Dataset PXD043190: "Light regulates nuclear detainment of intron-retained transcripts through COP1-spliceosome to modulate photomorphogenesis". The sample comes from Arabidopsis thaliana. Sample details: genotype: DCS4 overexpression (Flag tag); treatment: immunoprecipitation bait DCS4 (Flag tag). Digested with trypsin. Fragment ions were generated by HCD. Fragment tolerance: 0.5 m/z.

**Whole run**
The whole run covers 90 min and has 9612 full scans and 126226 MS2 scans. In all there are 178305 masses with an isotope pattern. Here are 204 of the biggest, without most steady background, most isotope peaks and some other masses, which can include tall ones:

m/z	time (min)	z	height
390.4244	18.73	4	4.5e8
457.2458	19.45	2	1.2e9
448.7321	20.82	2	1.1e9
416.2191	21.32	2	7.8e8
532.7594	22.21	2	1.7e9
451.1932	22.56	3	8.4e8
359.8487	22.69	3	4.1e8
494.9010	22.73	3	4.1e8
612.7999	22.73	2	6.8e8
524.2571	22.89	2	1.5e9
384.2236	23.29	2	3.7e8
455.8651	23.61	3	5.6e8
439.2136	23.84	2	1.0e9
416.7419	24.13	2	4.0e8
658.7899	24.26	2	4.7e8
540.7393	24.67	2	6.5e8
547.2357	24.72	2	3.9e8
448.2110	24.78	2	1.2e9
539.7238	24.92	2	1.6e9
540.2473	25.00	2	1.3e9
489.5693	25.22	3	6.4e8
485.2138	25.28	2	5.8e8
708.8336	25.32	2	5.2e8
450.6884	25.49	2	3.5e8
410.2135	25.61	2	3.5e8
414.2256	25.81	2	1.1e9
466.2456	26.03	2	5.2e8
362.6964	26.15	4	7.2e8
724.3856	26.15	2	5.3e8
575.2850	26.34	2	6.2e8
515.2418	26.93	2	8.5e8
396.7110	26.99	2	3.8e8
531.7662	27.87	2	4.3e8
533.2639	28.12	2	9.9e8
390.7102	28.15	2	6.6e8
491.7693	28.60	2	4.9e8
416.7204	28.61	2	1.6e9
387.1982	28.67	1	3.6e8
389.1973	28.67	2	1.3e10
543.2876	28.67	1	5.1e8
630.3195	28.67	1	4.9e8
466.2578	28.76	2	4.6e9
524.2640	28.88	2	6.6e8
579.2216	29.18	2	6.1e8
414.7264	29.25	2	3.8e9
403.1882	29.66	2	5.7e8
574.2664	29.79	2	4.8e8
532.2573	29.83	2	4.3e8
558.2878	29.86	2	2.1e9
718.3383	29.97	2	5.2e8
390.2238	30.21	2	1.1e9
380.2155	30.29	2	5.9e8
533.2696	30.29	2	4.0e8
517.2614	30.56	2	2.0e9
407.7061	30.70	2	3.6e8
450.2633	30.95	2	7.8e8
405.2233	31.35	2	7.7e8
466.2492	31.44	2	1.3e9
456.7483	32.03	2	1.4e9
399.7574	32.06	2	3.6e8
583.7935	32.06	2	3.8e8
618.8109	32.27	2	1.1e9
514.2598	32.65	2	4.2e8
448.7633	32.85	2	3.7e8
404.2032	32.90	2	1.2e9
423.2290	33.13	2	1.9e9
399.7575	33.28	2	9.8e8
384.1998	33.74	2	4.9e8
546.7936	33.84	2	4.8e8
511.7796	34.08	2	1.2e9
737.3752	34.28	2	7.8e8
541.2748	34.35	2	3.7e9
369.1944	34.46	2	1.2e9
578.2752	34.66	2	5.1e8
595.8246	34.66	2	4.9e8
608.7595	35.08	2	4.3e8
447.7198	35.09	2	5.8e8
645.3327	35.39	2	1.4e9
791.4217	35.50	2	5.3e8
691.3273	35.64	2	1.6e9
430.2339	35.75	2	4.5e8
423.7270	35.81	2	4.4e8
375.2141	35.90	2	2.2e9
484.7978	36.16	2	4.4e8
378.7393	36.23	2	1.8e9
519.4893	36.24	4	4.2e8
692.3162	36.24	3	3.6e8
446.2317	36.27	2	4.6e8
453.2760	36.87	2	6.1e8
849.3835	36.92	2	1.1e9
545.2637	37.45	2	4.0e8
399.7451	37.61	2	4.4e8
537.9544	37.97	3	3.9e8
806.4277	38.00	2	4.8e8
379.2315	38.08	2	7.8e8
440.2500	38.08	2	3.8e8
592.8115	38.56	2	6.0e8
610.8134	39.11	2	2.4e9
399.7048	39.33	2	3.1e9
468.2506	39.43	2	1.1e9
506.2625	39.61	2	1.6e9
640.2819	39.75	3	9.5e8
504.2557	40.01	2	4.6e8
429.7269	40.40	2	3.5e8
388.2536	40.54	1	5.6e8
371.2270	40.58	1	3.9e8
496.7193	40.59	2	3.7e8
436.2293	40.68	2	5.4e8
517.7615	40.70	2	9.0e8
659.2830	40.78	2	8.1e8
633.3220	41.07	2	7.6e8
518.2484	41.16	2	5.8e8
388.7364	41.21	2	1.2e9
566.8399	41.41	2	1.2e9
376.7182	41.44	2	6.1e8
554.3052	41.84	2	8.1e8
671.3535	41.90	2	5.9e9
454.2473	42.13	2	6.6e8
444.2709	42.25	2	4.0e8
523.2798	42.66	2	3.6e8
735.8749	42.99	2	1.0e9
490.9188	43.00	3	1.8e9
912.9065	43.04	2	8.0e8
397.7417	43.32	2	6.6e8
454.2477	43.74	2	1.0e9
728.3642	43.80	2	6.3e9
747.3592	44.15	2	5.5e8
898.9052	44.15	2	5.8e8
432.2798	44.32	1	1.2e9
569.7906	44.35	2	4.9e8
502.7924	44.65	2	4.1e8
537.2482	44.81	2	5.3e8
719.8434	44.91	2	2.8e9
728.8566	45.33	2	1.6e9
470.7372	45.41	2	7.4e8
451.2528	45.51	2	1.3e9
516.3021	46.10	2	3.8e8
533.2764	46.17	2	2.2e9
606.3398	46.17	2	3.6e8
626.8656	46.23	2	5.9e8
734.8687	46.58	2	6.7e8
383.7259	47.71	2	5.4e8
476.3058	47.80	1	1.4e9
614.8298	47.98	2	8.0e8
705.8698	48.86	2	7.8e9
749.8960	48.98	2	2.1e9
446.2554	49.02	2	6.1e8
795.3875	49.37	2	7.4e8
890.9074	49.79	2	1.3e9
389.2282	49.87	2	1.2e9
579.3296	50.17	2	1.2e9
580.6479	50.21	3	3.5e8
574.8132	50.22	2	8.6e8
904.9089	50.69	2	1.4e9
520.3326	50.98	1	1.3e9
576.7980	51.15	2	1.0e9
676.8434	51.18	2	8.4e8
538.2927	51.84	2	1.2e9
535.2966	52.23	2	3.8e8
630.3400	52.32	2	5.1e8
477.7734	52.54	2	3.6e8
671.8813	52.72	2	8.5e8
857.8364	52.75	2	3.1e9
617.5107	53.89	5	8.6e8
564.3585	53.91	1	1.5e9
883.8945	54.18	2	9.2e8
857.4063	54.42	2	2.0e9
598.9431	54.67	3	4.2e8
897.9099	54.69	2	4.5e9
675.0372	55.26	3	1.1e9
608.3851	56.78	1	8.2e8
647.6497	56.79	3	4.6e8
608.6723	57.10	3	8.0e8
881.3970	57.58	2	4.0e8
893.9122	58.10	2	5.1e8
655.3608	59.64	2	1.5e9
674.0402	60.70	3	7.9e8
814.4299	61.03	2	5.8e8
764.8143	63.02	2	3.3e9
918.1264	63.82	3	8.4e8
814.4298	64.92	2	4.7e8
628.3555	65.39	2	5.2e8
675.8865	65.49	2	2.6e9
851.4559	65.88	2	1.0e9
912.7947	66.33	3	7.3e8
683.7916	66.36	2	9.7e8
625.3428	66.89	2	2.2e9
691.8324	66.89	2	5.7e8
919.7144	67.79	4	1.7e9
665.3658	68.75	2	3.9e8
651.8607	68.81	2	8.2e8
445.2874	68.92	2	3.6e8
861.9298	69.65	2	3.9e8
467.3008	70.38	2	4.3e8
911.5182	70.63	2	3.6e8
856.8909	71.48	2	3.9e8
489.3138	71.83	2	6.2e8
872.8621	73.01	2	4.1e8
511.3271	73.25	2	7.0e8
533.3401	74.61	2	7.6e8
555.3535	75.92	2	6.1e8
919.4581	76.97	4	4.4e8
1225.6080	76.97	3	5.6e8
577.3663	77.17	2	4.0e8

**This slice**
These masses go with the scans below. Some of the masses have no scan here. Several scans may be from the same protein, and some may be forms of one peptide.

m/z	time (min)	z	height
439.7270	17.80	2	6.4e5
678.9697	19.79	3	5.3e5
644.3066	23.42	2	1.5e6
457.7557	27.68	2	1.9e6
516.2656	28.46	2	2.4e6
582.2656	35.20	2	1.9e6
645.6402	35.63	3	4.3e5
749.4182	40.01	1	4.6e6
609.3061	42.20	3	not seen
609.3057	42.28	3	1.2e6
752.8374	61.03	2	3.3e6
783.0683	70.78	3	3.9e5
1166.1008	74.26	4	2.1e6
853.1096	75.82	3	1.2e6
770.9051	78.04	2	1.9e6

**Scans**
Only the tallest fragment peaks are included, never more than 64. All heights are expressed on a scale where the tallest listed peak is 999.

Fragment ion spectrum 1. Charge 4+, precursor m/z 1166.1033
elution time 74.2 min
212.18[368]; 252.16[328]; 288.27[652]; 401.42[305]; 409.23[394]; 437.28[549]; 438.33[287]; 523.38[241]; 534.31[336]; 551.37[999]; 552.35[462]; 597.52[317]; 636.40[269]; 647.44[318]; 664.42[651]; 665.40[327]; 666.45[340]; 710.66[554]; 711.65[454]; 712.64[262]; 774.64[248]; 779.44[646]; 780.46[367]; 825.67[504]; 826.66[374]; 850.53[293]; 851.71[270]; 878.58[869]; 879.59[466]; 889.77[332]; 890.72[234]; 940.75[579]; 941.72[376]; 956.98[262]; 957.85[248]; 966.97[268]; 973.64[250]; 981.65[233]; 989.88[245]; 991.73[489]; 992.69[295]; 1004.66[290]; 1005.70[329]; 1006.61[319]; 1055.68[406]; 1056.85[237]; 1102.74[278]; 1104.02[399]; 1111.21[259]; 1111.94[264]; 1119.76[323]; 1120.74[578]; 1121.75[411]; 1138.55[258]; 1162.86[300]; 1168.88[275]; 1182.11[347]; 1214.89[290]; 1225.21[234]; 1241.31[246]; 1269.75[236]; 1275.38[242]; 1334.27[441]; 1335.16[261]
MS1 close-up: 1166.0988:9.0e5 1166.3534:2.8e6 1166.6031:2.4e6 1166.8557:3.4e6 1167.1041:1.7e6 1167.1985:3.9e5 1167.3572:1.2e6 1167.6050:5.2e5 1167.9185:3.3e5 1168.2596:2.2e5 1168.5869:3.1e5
Best match: no peptide assigned

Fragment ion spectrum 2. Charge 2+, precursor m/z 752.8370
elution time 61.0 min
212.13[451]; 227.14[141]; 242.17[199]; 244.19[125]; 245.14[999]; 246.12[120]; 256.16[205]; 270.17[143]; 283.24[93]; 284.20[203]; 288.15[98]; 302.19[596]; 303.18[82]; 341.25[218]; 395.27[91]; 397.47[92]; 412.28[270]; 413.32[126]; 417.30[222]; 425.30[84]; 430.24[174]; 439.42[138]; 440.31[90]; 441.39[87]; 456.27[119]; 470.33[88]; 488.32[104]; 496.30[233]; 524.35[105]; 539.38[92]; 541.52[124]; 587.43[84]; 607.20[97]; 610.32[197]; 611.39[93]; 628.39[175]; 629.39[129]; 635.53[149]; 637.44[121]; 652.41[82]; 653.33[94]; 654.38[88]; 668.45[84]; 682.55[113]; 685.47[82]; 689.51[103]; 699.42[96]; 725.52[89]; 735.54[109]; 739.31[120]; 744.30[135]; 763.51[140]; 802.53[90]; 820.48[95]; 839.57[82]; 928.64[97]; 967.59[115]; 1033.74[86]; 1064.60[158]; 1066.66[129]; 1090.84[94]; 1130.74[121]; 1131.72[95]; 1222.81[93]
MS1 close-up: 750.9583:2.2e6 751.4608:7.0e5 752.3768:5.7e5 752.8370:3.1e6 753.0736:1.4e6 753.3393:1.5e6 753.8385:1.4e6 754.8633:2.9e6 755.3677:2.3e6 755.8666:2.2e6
Best match: ASAPNPFGDAFQGPE (prob. 0.99)
Assigned peaks: 245.14 y2, 302.19 y3, 430.24 y4, 763.51 y7, 820.48 y8, 967.59 y9, 1064.60 y10, 685.47 b7, 227.14 y2-H2O, 284.20 y3-H2O, 212.13 b3-H2O

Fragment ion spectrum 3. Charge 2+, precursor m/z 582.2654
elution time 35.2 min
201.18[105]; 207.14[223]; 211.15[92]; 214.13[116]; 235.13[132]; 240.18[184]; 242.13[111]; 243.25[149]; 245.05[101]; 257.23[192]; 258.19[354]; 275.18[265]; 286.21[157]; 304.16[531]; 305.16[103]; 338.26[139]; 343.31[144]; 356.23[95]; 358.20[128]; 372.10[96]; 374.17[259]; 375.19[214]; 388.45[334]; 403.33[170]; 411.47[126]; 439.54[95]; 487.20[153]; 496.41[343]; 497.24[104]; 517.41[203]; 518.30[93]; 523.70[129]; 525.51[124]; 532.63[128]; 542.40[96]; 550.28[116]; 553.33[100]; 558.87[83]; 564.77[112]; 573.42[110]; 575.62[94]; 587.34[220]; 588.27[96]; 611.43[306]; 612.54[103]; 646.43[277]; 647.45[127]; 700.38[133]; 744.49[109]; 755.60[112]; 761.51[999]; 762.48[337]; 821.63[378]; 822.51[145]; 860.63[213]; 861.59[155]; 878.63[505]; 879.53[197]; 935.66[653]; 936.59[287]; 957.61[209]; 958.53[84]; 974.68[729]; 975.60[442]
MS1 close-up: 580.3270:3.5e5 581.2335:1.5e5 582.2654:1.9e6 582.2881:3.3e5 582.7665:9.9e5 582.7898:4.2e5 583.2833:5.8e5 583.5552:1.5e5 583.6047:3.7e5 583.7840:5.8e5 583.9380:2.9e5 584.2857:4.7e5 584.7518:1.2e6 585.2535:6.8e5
Best match: [Acetyl]-M[Oxidation]NVDEEIQK (prob. 0.99)
Assigned peaks: 275.18 y2, 388.45 y3, 517.41 y4, 646.43 y5, 761.51 y6, 860.63 y7, 974.68 y8, 304.16 b2, 403.33 b3, 257.23 y2-H2O, 744.49 y6-NH3, 957.61 y8-NH3, 286.21 b2-H2O, 573.42 precursor-H2O++, 762.48 y6 M+1, 958.53 y8-NH3 M+1, 975.60 y8 M+1

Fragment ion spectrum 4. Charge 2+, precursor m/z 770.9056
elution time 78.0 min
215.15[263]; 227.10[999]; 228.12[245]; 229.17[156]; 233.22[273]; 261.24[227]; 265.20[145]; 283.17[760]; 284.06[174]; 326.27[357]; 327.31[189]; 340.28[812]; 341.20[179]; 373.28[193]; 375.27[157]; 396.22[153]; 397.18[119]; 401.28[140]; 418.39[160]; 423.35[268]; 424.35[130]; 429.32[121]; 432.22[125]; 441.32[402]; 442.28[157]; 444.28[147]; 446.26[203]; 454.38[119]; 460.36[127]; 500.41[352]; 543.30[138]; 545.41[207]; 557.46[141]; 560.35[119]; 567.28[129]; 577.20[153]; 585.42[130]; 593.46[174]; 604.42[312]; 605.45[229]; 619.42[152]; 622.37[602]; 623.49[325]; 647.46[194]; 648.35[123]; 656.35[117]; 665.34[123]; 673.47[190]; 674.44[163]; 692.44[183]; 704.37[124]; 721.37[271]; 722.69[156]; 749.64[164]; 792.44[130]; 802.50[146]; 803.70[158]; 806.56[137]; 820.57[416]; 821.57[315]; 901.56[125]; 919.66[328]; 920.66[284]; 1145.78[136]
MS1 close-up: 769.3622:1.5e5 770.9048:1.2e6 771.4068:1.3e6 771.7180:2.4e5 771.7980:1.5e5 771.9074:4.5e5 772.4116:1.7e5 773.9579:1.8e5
Best match: FLGGAFVGAVPELTY (prob. 0.99)
Assigned peaks: 283.17 y2, 396.22 y3, 622.37 y5, 721.37 y6, 792.44 y7, 261.24 b2, 375.27 b4, 446.26 b5, 593.46 b6, 692.44 b7, 820.57 b9, 919.66 b10, 1145.78 b12, 265.20 y2-H2O, 802.50 b9-H2O, 901.56 b10-H2O, 233.22 a2, 418.39 a5, 623.49 y5 M+1

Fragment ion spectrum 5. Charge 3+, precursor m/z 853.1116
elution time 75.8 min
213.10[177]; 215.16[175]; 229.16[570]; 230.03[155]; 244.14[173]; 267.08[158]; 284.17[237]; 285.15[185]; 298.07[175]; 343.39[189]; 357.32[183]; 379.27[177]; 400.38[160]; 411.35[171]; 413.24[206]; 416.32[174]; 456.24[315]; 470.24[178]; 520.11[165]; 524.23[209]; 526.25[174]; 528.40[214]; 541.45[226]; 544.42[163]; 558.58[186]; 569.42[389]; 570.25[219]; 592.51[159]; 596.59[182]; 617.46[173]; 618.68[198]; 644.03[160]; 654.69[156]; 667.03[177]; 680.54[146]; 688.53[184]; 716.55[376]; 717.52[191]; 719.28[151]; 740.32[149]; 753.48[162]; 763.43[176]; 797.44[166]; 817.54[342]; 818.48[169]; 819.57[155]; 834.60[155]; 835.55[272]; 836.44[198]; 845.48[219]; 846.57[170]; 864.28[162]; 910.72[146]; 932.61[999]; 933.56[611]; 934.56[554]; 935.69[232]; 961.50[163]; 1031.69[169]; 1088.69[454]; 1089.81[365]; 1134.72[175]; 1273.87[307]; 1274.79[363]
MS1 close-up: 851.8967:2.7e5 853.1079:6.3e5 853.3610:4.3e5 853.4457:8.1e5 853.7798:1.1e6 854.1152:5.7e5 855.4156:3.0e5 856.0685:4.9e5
Best match: LVDQLPSVFGEVGQGVSEFRPSPL (prob. 0.99)
Assigned peaks: 229.16 y2, 413.24 y4, 716.55 y6, 845.48 y7, 932.61 y8, 1031.69 y9, 1088.69 y10, 1273.87 y12, 213.10 b2, 456.24 b4, 753.48 b7, 834.60 b8-H2O, 835.55 b8-NH3, 541.45 a5, 569.42 y5 or b5, 717.52 y6 M+1, 933.56 y8 M+1, 1089.81 y10 M+1

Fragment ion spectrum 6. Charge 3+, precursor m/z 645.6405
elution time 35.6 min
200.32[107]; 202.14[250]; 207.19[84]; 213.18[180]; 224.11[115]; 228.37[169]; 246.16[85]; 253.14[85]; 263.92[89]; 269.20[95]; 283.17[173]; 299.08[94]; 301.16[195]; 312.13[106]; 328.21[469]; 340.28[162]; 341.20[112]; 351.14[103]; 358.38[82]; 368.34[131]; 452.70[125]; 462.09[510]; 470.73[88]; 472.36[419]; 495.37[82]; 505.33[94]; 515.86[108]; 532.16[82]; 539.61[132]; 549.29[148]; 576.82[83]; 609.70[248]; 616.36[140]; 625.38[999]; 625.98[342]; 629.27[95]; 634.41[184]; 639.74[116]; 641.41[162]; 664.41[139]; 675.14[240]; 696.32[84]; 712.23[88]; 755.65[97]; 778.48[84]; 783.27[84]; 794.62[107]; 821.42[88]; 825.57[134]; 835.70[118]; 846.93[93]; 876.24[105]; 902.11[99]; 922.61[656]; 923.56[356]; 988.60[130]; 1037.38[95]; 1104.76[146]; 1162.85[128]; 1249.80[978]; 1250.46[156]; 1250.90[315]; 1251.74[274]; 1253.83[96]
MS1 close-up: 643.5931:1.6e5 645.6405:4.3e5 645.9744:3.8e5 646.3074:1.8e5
Best match: NSVQASVPDDPTDHPLDK (prob. 0.99)
Assigned peaks: 472.36 y4, 825.57 y7, 922.61 y8, 462.09 y8++, 576.82 y10++, 1249.80 y11, 625.38 y11++, 675.14 y12++, 202.14 b2, 301.16 b3, 358.38 y3-NH3, 283.17 b3-H2O, 639.74 precursor-H2O+++, 923.56 y8 M+1

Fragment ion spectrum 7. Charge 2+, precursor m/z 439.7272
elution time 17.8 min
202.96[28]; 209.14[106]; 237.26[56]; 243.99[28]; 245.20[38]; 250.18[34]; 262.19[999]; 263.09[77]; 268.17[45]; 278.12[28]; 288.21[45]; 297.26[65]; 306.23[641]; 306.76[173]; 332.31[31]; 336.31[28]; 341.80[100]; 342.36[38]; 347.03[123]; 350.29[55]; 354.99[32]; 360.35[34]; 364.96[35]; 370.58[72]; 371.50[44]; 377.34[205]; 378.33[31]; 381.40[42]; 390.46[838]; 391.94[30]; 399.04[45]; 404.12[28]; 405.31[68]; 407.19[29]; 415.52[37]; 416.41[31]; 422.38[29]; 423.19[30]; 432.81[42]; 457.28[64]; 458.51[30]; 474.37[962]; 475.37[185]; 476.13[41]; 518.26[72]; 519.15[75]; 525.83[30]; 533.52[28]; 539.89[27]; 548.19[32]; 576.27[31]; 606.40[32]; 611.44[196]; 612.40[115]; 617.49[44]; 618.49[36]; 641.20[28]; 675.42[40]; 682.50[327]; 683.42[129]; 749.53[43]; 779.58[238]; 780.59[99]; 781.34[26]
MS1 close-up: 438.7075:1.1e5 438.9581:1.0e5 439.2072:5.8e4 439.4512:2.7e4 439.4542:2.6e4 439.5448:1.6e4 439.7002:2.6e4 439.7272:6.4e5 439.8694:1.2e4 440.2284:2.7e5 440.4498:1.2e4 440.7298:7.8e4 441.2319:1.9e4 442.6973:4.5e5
Best match: not identified

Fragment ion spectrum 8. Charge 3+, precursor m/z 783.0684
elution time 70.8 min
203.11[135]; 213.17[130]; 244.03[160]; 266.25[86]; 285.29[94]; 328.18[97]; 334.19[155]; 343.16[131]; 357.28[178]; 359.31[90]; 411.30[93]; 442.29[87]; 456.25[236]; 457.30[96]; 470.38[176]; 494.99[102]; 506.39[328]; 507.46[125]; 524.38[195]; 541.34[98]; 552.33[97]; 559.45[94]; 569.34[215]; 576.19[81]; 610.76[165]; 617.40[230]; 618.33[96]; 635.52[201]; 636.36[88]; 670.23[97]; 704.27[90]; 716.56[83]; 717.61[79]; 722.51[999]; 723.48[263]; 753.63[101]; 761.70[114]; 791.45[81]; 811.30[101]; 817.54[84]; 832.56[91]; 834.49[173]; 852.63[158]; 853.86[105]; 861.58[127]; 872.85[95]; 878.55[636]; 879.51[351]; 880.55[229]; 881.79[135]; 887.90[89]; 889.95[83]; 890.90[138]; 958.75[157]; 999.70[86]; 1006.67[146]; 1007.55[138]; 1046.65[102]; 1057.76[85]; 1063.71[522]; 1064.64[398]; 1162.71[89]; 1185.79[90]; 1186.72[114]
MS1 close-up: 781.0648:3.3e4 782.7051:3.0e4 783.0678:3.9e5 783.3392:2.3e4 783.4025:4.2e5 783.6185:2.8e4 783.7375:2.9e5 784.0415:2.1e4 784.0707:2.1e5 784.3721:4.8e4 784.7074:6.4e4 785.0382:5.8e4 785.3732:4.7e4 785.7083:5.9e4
Against scan 5, this peptide measures about 210.13 Da lighter. The peaks in common include that scan's b2, b4 and b7. Shifted by that mass: that scan's y4 to 203.11 (y2 here), y6 to 506.39 (y4 here), y7 to 635.52 (y5 here), y8 to 722.51 (y6 here), y10 to 878.55 (y8 here).
Best match: LVDQLPSVFGEVGQGVSEFRPS (prob. 0.99)
Assigned peaks: 203.11 y2, 359.31 y3, 506.39 y4, 635.52 y5, 722.51 y6, 878.55 y8, 1006.67 y9, 1063.71 y10, 1162.71 y11, 889.95 y17++, 213.17 b2, 328.18 b3, 456.25 b4, 569.34 b5, 753.63 b7, 852.63 b8, 999.70 b9, 1185.79 b11, 617.40 y5-H2O, 861.58 y8-NH3, 1046.65 y10-NH3, 552.33 b5-NH3, 834.49 b8-H2O, 457.30 b4 M+1, 507.46 y4 M+1, 618.33 y5-H2O M+1, 636.36 y5 M+1, 723.48 y6 M+1, 879.51 y8 M+1, 1064.64 y10 M+1

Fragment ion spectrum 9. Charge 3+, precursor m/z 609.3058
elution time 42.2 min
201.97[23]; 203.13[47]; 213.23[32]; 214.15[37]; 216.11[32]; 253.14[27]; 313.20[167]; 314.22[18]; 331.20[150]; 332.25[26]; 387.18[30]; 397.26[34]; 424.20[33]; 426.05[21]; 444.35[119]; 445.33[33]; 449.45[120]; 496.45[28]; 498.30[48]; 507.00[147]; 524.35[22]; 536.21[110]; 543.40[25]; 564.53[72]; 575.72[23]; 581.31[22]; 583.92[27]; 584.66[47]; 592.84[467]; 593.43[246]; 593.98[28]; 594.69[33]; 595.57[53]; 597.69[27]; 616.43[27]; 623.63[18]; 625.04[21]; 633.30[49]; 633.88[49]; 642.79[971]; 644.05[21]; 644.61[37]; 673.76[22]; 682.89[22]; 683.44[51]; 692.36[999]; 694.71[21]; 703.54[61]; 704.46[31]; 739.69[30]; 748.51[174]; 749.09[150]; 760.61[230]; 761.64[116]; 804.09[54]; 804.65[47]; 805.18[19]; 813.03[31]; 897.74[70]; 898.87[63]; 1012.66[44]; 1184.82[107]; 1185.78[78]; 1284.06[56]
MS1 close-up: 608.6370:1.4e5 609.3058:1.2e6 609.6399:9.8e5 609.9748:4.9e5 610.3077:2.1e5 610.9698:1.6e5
Best match: DSQIVVGDDHGSNTLLR (prob. 0.99)
Assigned peaks: 616.43 y5, 703.54 y6, 760.61 y7, 897.74 y8, 449.45 y8++, 1012.66 y9, 507.00 y9++, 564.53 y10++, 1184.82 y11, 592.84 y11++, 642.79 y12++, 748.51 y14++, 203.13 b2, 331.20 b3, 444.35 b4, 543.40 b5, 536.21 y15-H2O+++, 313.20 b3-H2O, 445.33 b4 M+1, 704.46 y6 M+1, 761.64 y7 M+1, 1185.78 y11 M+1

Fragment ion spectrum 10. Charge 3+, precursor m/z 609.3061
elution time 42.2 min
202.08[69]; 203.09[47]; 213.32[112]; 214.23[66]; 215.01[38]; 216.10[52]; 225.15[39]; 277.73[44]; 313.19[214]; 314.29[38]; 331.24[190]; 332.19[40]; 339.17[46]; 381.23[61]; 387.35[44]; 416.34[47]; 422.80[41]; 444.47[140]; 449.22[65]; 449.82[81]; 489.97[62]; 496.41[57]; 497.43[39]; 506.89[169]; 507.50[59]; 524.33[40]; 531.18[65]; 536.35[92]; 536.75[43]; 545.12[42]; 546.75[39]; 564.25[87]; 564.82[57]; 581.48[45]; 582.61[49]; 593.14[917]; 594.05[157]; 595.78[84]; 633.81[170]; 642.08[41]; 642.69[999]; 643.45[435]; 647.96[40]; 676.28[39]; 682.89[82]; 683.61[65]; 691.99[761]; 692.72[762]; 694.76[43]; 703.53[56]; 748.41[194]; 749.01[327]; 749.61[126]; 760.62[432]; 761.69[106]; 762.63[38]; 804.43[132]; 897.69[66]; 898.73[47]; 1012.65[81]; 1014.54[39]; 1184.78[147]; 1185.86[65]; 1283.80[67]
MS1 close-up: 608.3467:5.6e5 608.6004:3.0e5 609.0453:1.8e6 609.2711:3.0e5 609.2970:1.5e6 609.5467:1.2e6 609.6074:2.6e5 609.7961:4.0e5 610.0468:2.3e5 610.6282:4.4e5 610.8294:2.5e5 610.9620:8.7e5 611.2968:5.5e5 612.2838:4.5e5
The same precursor as scan 9 and at about the same time. The peaks in common include that scan's y8, y9, y9++, y10++, y11, y11++, y12++ and y14++.
Best match: DSQIVVGDDHGSNTLLR (prob. 0.99)
Assigned peaks: 703.53 y6, 760.62 y7, 897.69 y8, 1012.65 y9, 506.89 y9++, 564.25 y10++, 1184.78 y11, 593.14 y11++, 1283.80 y12, 642.69 y12++, 691.99 y13++, 748.41 y14++, 331.24 b3, 444.47 b4, 313.19 b3-H2O, 416.34 a4, 761.69 y7 M+1, 898.73 y8 M+1, 1185.86 y11 M+1

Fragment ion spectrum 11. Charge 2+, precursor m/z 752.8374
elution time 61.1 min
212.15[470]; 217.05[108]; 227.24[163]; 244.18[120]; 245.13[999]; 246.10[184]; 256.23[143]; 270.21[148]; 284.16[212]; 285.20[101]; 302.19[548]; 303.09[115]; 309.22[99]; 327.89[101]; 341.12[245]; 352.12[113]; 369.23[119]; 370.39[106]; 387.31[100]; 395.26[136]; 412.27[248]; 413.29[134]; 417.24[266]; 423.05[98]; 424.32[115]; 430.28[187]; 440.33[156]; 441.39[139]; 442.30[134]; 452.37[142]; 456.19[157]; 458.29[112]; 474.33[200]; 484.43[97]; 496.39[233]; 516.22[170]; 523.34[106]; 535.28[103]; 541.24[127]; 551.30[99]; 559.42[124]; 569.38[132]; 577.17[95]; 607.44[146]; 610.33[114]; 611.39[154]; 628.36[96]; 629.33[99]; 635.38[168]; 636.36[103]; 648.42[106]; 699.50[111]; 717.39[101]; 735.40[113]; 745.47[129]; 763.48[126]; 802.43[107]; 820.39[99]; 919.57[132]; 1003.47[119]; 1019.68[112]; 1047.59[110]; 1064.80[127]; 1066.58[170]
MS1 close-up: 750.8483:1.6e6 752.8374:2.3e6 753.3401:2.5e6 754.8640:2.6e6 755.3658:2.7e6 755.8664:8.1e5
The same precursor as scan 2 and at about the same time. The peaks in common include that scan's y2, y3, y4, y7 and y8.
Best match: ASAPNPFGDAFQGPE (prob. 0.99)
Assigned peaks: 245.13 y2, 302.19 y3, 430.28 y4, 577.17 y5, 648.42 y6, 763.48 y7, 820.39 y8, 284.16 y3-H2O, 412.27 y4-H2O, 802.43 y8-H2O, 212.15 b3-H2O, 309.22 b4-H2O, 424.32 b5-NH3

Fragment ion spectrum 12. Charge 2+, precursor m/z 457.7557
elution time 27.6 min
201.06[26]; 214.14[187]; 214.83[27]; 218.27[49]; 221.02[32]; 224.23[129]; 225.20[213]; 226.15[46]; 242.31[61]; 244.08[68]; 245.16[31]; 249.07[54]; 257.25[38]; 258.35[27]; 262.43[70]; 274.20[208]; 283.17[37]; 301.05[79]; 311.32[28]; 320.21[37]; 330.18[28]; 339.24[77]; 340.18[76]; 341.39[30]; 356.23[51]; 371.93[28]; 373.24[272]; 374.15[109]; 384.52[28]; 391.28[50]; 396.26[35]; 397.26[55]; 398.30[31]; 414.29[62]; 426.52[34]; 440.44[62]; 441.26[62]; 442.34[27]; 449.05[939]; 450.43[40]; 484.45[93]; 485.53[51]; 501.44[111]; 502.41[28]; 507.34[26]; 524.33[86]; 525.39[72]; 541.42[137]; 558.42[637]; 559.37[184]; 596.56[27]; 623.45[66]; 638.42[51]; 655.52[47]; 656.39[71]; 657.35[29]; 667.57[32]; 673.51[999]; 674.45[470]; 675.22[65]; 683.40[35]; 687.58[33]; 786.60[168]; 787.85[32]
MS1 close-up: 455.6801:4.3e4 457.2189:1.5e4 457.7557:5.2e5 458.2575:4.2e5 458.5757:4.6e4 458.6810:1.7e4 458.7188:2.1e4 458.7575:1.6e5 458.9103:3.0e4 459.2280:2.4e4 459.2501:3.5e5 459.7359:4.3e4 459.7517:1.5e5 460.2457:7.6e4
Best match: QLDGQVVR (prob. 0.99)
Assigned peaks: 274.20 y2, 373.24 y3, 501.44 y4, 558.42 y5, 673.51 y6, 786.60 y7, 242.31 b2, 414.29 b4, 257.25 y2-NH3, 484.45 y4-NH3, 541.42 y5-NH3, 655.52 y6-H2O, 656.39 y6-NH3, 224.23 b2-H2O, 225.20 b2-NH3, 339.24 b3-H2O, 396.26 b4-H2O, 397.26 b4-NH3, 524.33 b5-H2O, 623.45 b6-H2O, 214.14 a2, 449.05 precursor-H2O++, 502.41 y4 M+1, 559.37 y5 M+1, 657.35 y6-NH3 M+1, 674.45 y6 M+1

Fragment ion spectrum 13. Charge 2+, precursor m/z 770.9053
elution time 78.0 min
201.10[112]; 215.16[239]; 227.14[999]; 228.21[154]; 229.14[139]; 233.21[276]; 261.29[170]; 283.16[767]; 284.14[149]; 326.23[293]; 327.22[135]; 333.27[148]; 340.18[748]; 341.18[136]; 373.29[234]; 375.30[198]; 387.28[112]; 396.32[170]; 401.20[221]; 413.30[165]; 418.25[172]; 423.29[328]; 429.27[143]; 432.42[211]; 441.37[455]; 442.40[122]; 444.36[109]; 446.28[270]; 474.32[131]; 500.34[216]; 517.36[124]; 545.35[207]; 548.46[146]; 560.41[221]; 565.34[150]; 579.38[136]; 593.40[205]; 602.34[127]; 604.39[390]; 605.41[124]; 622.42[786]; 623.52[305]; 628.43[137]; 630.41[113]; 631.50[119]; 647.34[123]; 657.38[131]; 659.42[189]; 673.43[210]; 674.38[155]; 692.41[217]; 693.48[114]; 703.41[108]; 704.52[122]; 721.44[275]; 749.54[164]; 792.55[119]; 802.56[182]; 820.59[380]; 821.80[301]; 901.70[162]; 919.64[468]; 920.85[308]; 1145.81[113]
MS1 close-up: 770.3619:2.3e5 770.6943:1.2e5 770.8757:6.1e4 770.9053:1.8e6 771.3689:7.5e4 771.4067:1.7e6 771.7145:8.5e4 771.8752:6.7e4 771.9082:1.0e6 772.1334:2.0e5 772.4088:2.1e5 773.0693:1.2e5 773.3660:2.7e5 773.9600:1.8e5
The same precursor as scan 4 and at about the same time. Recurring here: scan 4's b7, b9, b10, y2, y3, y5, y6 and y7.
Best match: FLGGAFVGAVPELTY (prob. 0.99)
Assigned peaks: 283.16 y2, 396.32 y3, 622.42 y5, 721.44 y6, 792.55 y7, 261.29 b2, 375.30 b4, 446.28 b5, 593.40 b6, 692.41 b7, 749.54 b8, 820.59 b9, 919.64 b10, 604.39 y5-H2O, 703.41 y6-H2O, 802.56 b9-H2O, 233.21 a2, 418.25 a5, 565.34 a6, 605.41 y5-H2O M+1, 623.52 y5 M+1, 693.48 b7 M+1

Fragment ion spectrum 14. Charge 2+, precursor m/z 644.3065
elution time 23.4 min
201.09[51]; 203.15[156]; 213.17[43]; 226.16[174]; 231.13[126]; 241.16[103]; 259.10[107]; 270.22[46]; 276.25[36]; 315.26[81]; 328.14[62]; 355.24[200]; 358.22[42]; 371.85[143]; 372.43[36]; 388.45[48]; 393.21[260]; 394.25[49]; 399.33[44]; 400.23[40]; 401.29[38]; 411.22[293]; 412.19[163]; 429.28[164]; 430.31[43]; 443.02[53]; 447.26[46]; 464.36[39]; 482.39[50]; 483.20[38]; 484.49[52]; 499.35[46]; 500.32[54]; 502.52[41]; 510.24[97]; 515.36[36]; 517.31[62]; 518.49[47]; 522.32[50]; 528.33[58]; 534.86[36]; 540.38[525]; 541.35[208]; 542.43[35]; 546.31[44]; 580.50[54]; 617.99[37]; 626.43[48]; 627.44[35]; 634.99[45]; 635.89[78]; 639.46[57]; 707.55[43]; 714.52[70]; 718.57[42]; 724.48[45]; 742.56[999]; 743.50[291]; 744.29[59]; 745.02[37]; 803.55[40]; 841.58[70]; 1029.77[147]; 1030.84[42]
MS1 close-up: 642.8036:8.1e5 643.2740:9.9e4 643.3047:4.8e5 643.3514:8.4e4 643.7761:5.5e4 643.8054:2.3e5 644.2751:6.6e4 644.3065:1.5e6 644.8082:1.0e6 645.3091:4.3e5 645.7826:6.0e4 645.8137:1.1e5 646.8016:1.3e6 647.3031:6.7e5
Best match: EESTVPQEGKPS (prob. 0.99)
Assigned peaks: 203.15 y2, 388.45 y4, 517.31 y5, 742.56 y7, 371.85 y7++, 841.58 y8, 1029.77 y10, 259.10 b2, 447.26 b4, 546.31 b5, 499.35 y5-H2O, 500.32 y5-NH3, 724.48 y7-H2O, 241.16 b2-H2O, 328.14 b3-H2O, 429.28 b4-H2O, 528.33 b5-H2O, 231.13 a2, 430.31 b4-H2O M+1, 743.50 y7 M+1, 1030.84 y10 M+1

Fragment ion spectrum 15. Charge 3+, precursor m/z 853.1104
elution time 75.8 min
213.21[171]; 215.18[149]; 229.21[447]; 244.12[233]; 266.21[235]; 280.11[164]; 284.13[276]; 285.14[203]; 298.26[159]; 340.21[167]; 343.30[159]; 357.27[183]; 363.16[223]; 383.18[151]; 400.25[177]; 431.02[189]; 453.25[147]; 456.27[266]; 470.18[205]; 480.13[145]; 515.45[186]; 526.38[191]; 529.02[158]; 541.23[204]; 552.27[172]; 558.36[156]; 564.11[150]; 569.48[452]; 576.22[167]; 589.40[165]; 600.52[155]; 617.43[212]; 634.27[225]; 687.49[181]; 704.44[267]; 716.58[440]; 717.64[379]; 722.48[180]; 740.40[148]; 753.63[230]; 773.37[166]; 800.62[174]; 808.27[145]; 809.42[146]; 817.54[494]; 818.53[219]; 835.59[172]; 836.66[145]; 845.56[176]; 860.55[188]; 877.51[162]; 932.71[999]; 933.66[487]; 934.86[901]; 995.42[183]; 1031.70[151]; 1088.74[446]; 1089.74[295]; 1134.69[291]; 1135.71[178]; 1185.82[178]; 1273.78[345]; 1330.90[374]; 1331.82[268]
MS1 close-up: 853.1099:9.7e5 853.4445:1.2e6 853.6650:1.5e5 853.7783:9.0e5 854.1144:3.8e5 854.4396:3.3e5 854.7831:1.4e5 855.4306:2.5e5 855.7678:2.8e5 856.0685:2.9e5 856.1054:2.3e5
The same precursor as scan 5 and at about the same time. Shared peaks include that scan's b7, y2, y6, y7, y8, y9, y10 and y12.
Best match: LVDQLPSVFGEVGQGVSEFRPSPL (prob. 0.99)
Assigned peaks: 229.21 y2, 716.58 y6, 845.56 y7, 932.71 y8, 1031.70 y9, 1088.74 y10, 1273.78 y12, 213.21 b2, 456.27 b4, 753.63 b7, 1185.82 b11, 835.59 b8-NH3, 569.48 y5 or b5, 995.42 y19++ or b19++, 933.66 y8 M+1, 1089.74 y10 M+1

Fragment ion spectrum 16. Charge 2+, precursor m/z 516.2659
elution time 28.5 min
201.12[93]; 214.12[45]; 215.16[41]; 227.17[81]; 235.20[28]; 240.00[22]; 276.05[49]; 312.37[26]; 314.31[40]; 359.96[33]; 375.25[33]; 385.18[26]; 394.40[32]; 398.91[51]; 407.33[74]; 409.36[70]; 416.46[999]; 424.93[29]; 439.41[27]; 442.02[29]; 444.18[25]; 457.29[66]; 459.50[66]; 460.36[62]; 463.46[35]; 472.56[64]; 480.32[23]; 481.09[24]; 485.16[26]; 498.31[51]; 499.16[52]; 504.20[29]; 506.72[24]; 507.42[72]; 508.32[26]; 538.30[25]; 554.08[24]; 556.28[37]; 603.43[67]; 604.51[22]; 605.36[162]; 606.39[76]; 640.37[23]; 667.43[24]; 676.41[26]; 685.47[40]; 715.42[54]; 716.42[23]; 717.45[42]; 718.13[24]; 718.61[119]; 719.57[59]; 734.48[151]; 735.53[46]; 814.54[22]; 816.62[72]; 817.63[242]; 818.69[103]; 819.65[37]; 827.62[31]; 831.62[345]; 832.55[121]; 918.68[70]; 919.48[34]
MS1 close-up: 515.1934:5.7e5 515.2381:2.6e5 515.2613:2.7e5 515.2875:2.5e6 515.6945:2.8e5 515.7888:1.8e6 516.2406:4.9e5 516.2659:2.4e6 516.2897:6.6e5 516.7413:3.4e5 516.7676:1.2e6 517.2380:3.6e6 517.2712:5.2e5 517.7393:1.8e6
Best match: LSPETEVEK (prob. 0.99)
Assigned peaks: 375.25 y3, 605.36 y5, 734.48 y6, 831.62 y7, 416.46 y7++, 918.68 y8, 201.12 b2, 717.45 y6-NH3, 409.36 b4-H2O, 606.39 y5 M+1, 735.53 y6 M+1, 832.55 y7 M+1

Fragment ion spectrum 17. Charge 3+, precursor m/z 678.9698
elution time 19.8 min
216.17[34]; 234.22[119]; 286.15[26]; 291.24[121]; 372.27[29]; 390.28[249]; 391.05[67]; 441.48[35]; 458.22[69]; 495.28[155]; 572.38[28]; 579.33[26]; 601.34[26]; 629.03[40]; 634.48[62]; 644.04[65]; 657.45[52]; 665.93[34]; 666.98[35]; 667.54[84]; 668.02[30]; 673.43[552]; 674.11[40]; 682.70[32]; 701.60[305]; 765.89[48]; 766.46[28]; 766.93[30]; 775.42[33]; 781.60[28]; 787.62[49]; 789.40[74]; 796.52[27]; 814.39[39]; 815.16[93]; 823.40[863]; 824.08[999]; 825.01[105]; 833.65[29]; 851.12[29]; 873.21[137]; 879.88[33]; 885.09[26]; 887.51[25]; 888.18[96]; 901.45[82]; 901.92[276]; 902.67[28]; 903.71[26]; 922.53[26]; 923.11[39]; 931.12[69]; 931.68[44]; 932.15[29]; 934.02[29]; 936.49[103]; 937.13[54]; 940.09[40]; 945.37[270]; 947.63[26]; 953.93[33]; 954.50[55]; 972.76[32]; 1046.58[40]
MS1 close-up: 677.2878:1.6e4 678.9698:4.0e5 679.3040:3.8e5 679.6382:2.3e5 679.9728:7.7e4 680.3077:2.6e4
Best match: REGDNSSSRPAEDEDVGSK (prob. 0.99)
Assigned peaks: 234.22 y2, 291.24 y3, 390.28 y4, 634.48 y6, 1046.58 y10, 789.40 y15++, 940.09 y18++, 286.15 b2, 458.22 b4, 572.38 b5, 495.28 b9++, 579.33 b11++, 644.04 b12++, 701.60 b13++, 765.89 b14++, 823.40 b15++, 873.21 b16++, 901.45 b17++, 945.37 b18++, 216.17 y2-H2O, 372.27 y4-H2O, 673.43 precursor-H2O+++

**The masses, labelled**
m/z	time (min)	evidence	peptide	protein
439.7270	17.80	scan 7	unlabelled	-
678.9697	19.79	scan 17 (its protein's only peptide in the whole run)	REGDNSSSRPAEDEDVGSK	VPS9A (rests on one peptide)
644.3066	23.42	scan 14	EESTVPQEGKPS	HISN2
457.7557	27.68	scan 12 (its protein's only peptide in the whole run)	QLDGQVVR	SCYL2A (or a close relative) (rests on one peptide)
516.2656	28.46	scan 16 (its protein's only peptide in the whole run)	LSPETEVEK	hypothetical protein (A0A7G2FJ24) (rests on one peptide)
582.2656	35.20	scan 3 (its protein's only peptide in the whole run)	[Acetyl]-M[Oxidation]NVDEEIQK	At4g33640 (rests on one peptide)
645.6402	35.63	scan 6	NSVQASVPDDPTDHPLDK	ARM repeat superfamily protein (F4K2C1)
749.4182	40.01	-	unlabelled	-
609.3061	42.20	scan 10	DSQIVVGDDHGSNTLLR	JAL16
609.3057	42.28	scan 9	DSQIVVGDDHGSNTLLR	JAL16
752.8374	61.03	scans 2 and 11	ASAPNPFGDAFQGPE	HOP2
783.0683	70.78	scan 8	LVDQLPSVFGEVGQGVSEFRPS	Initiation factor 4F subunit (DUF1350) (Q9M236)
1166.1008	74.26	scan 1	unlabelled	-
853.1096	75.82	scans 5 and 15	LVDQLPSVFGEVGQGVSEFRPSPL	Initiation factor 4F subunit (DUF1350) (Q9M236)
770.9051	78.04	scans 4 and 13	FLGGAFVGAVPELTY	Initiation factor 4F subunit (DUF1350) (Q9M236)

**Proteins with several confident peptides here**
- Scans 4, 5, 8, 13 and 15: 3 peptides of Initiation factor 4F subunit (DUF1350) (T18D12_110, Q9M236). These scans cover residues 68-82 and 245-268 of its 373 residues.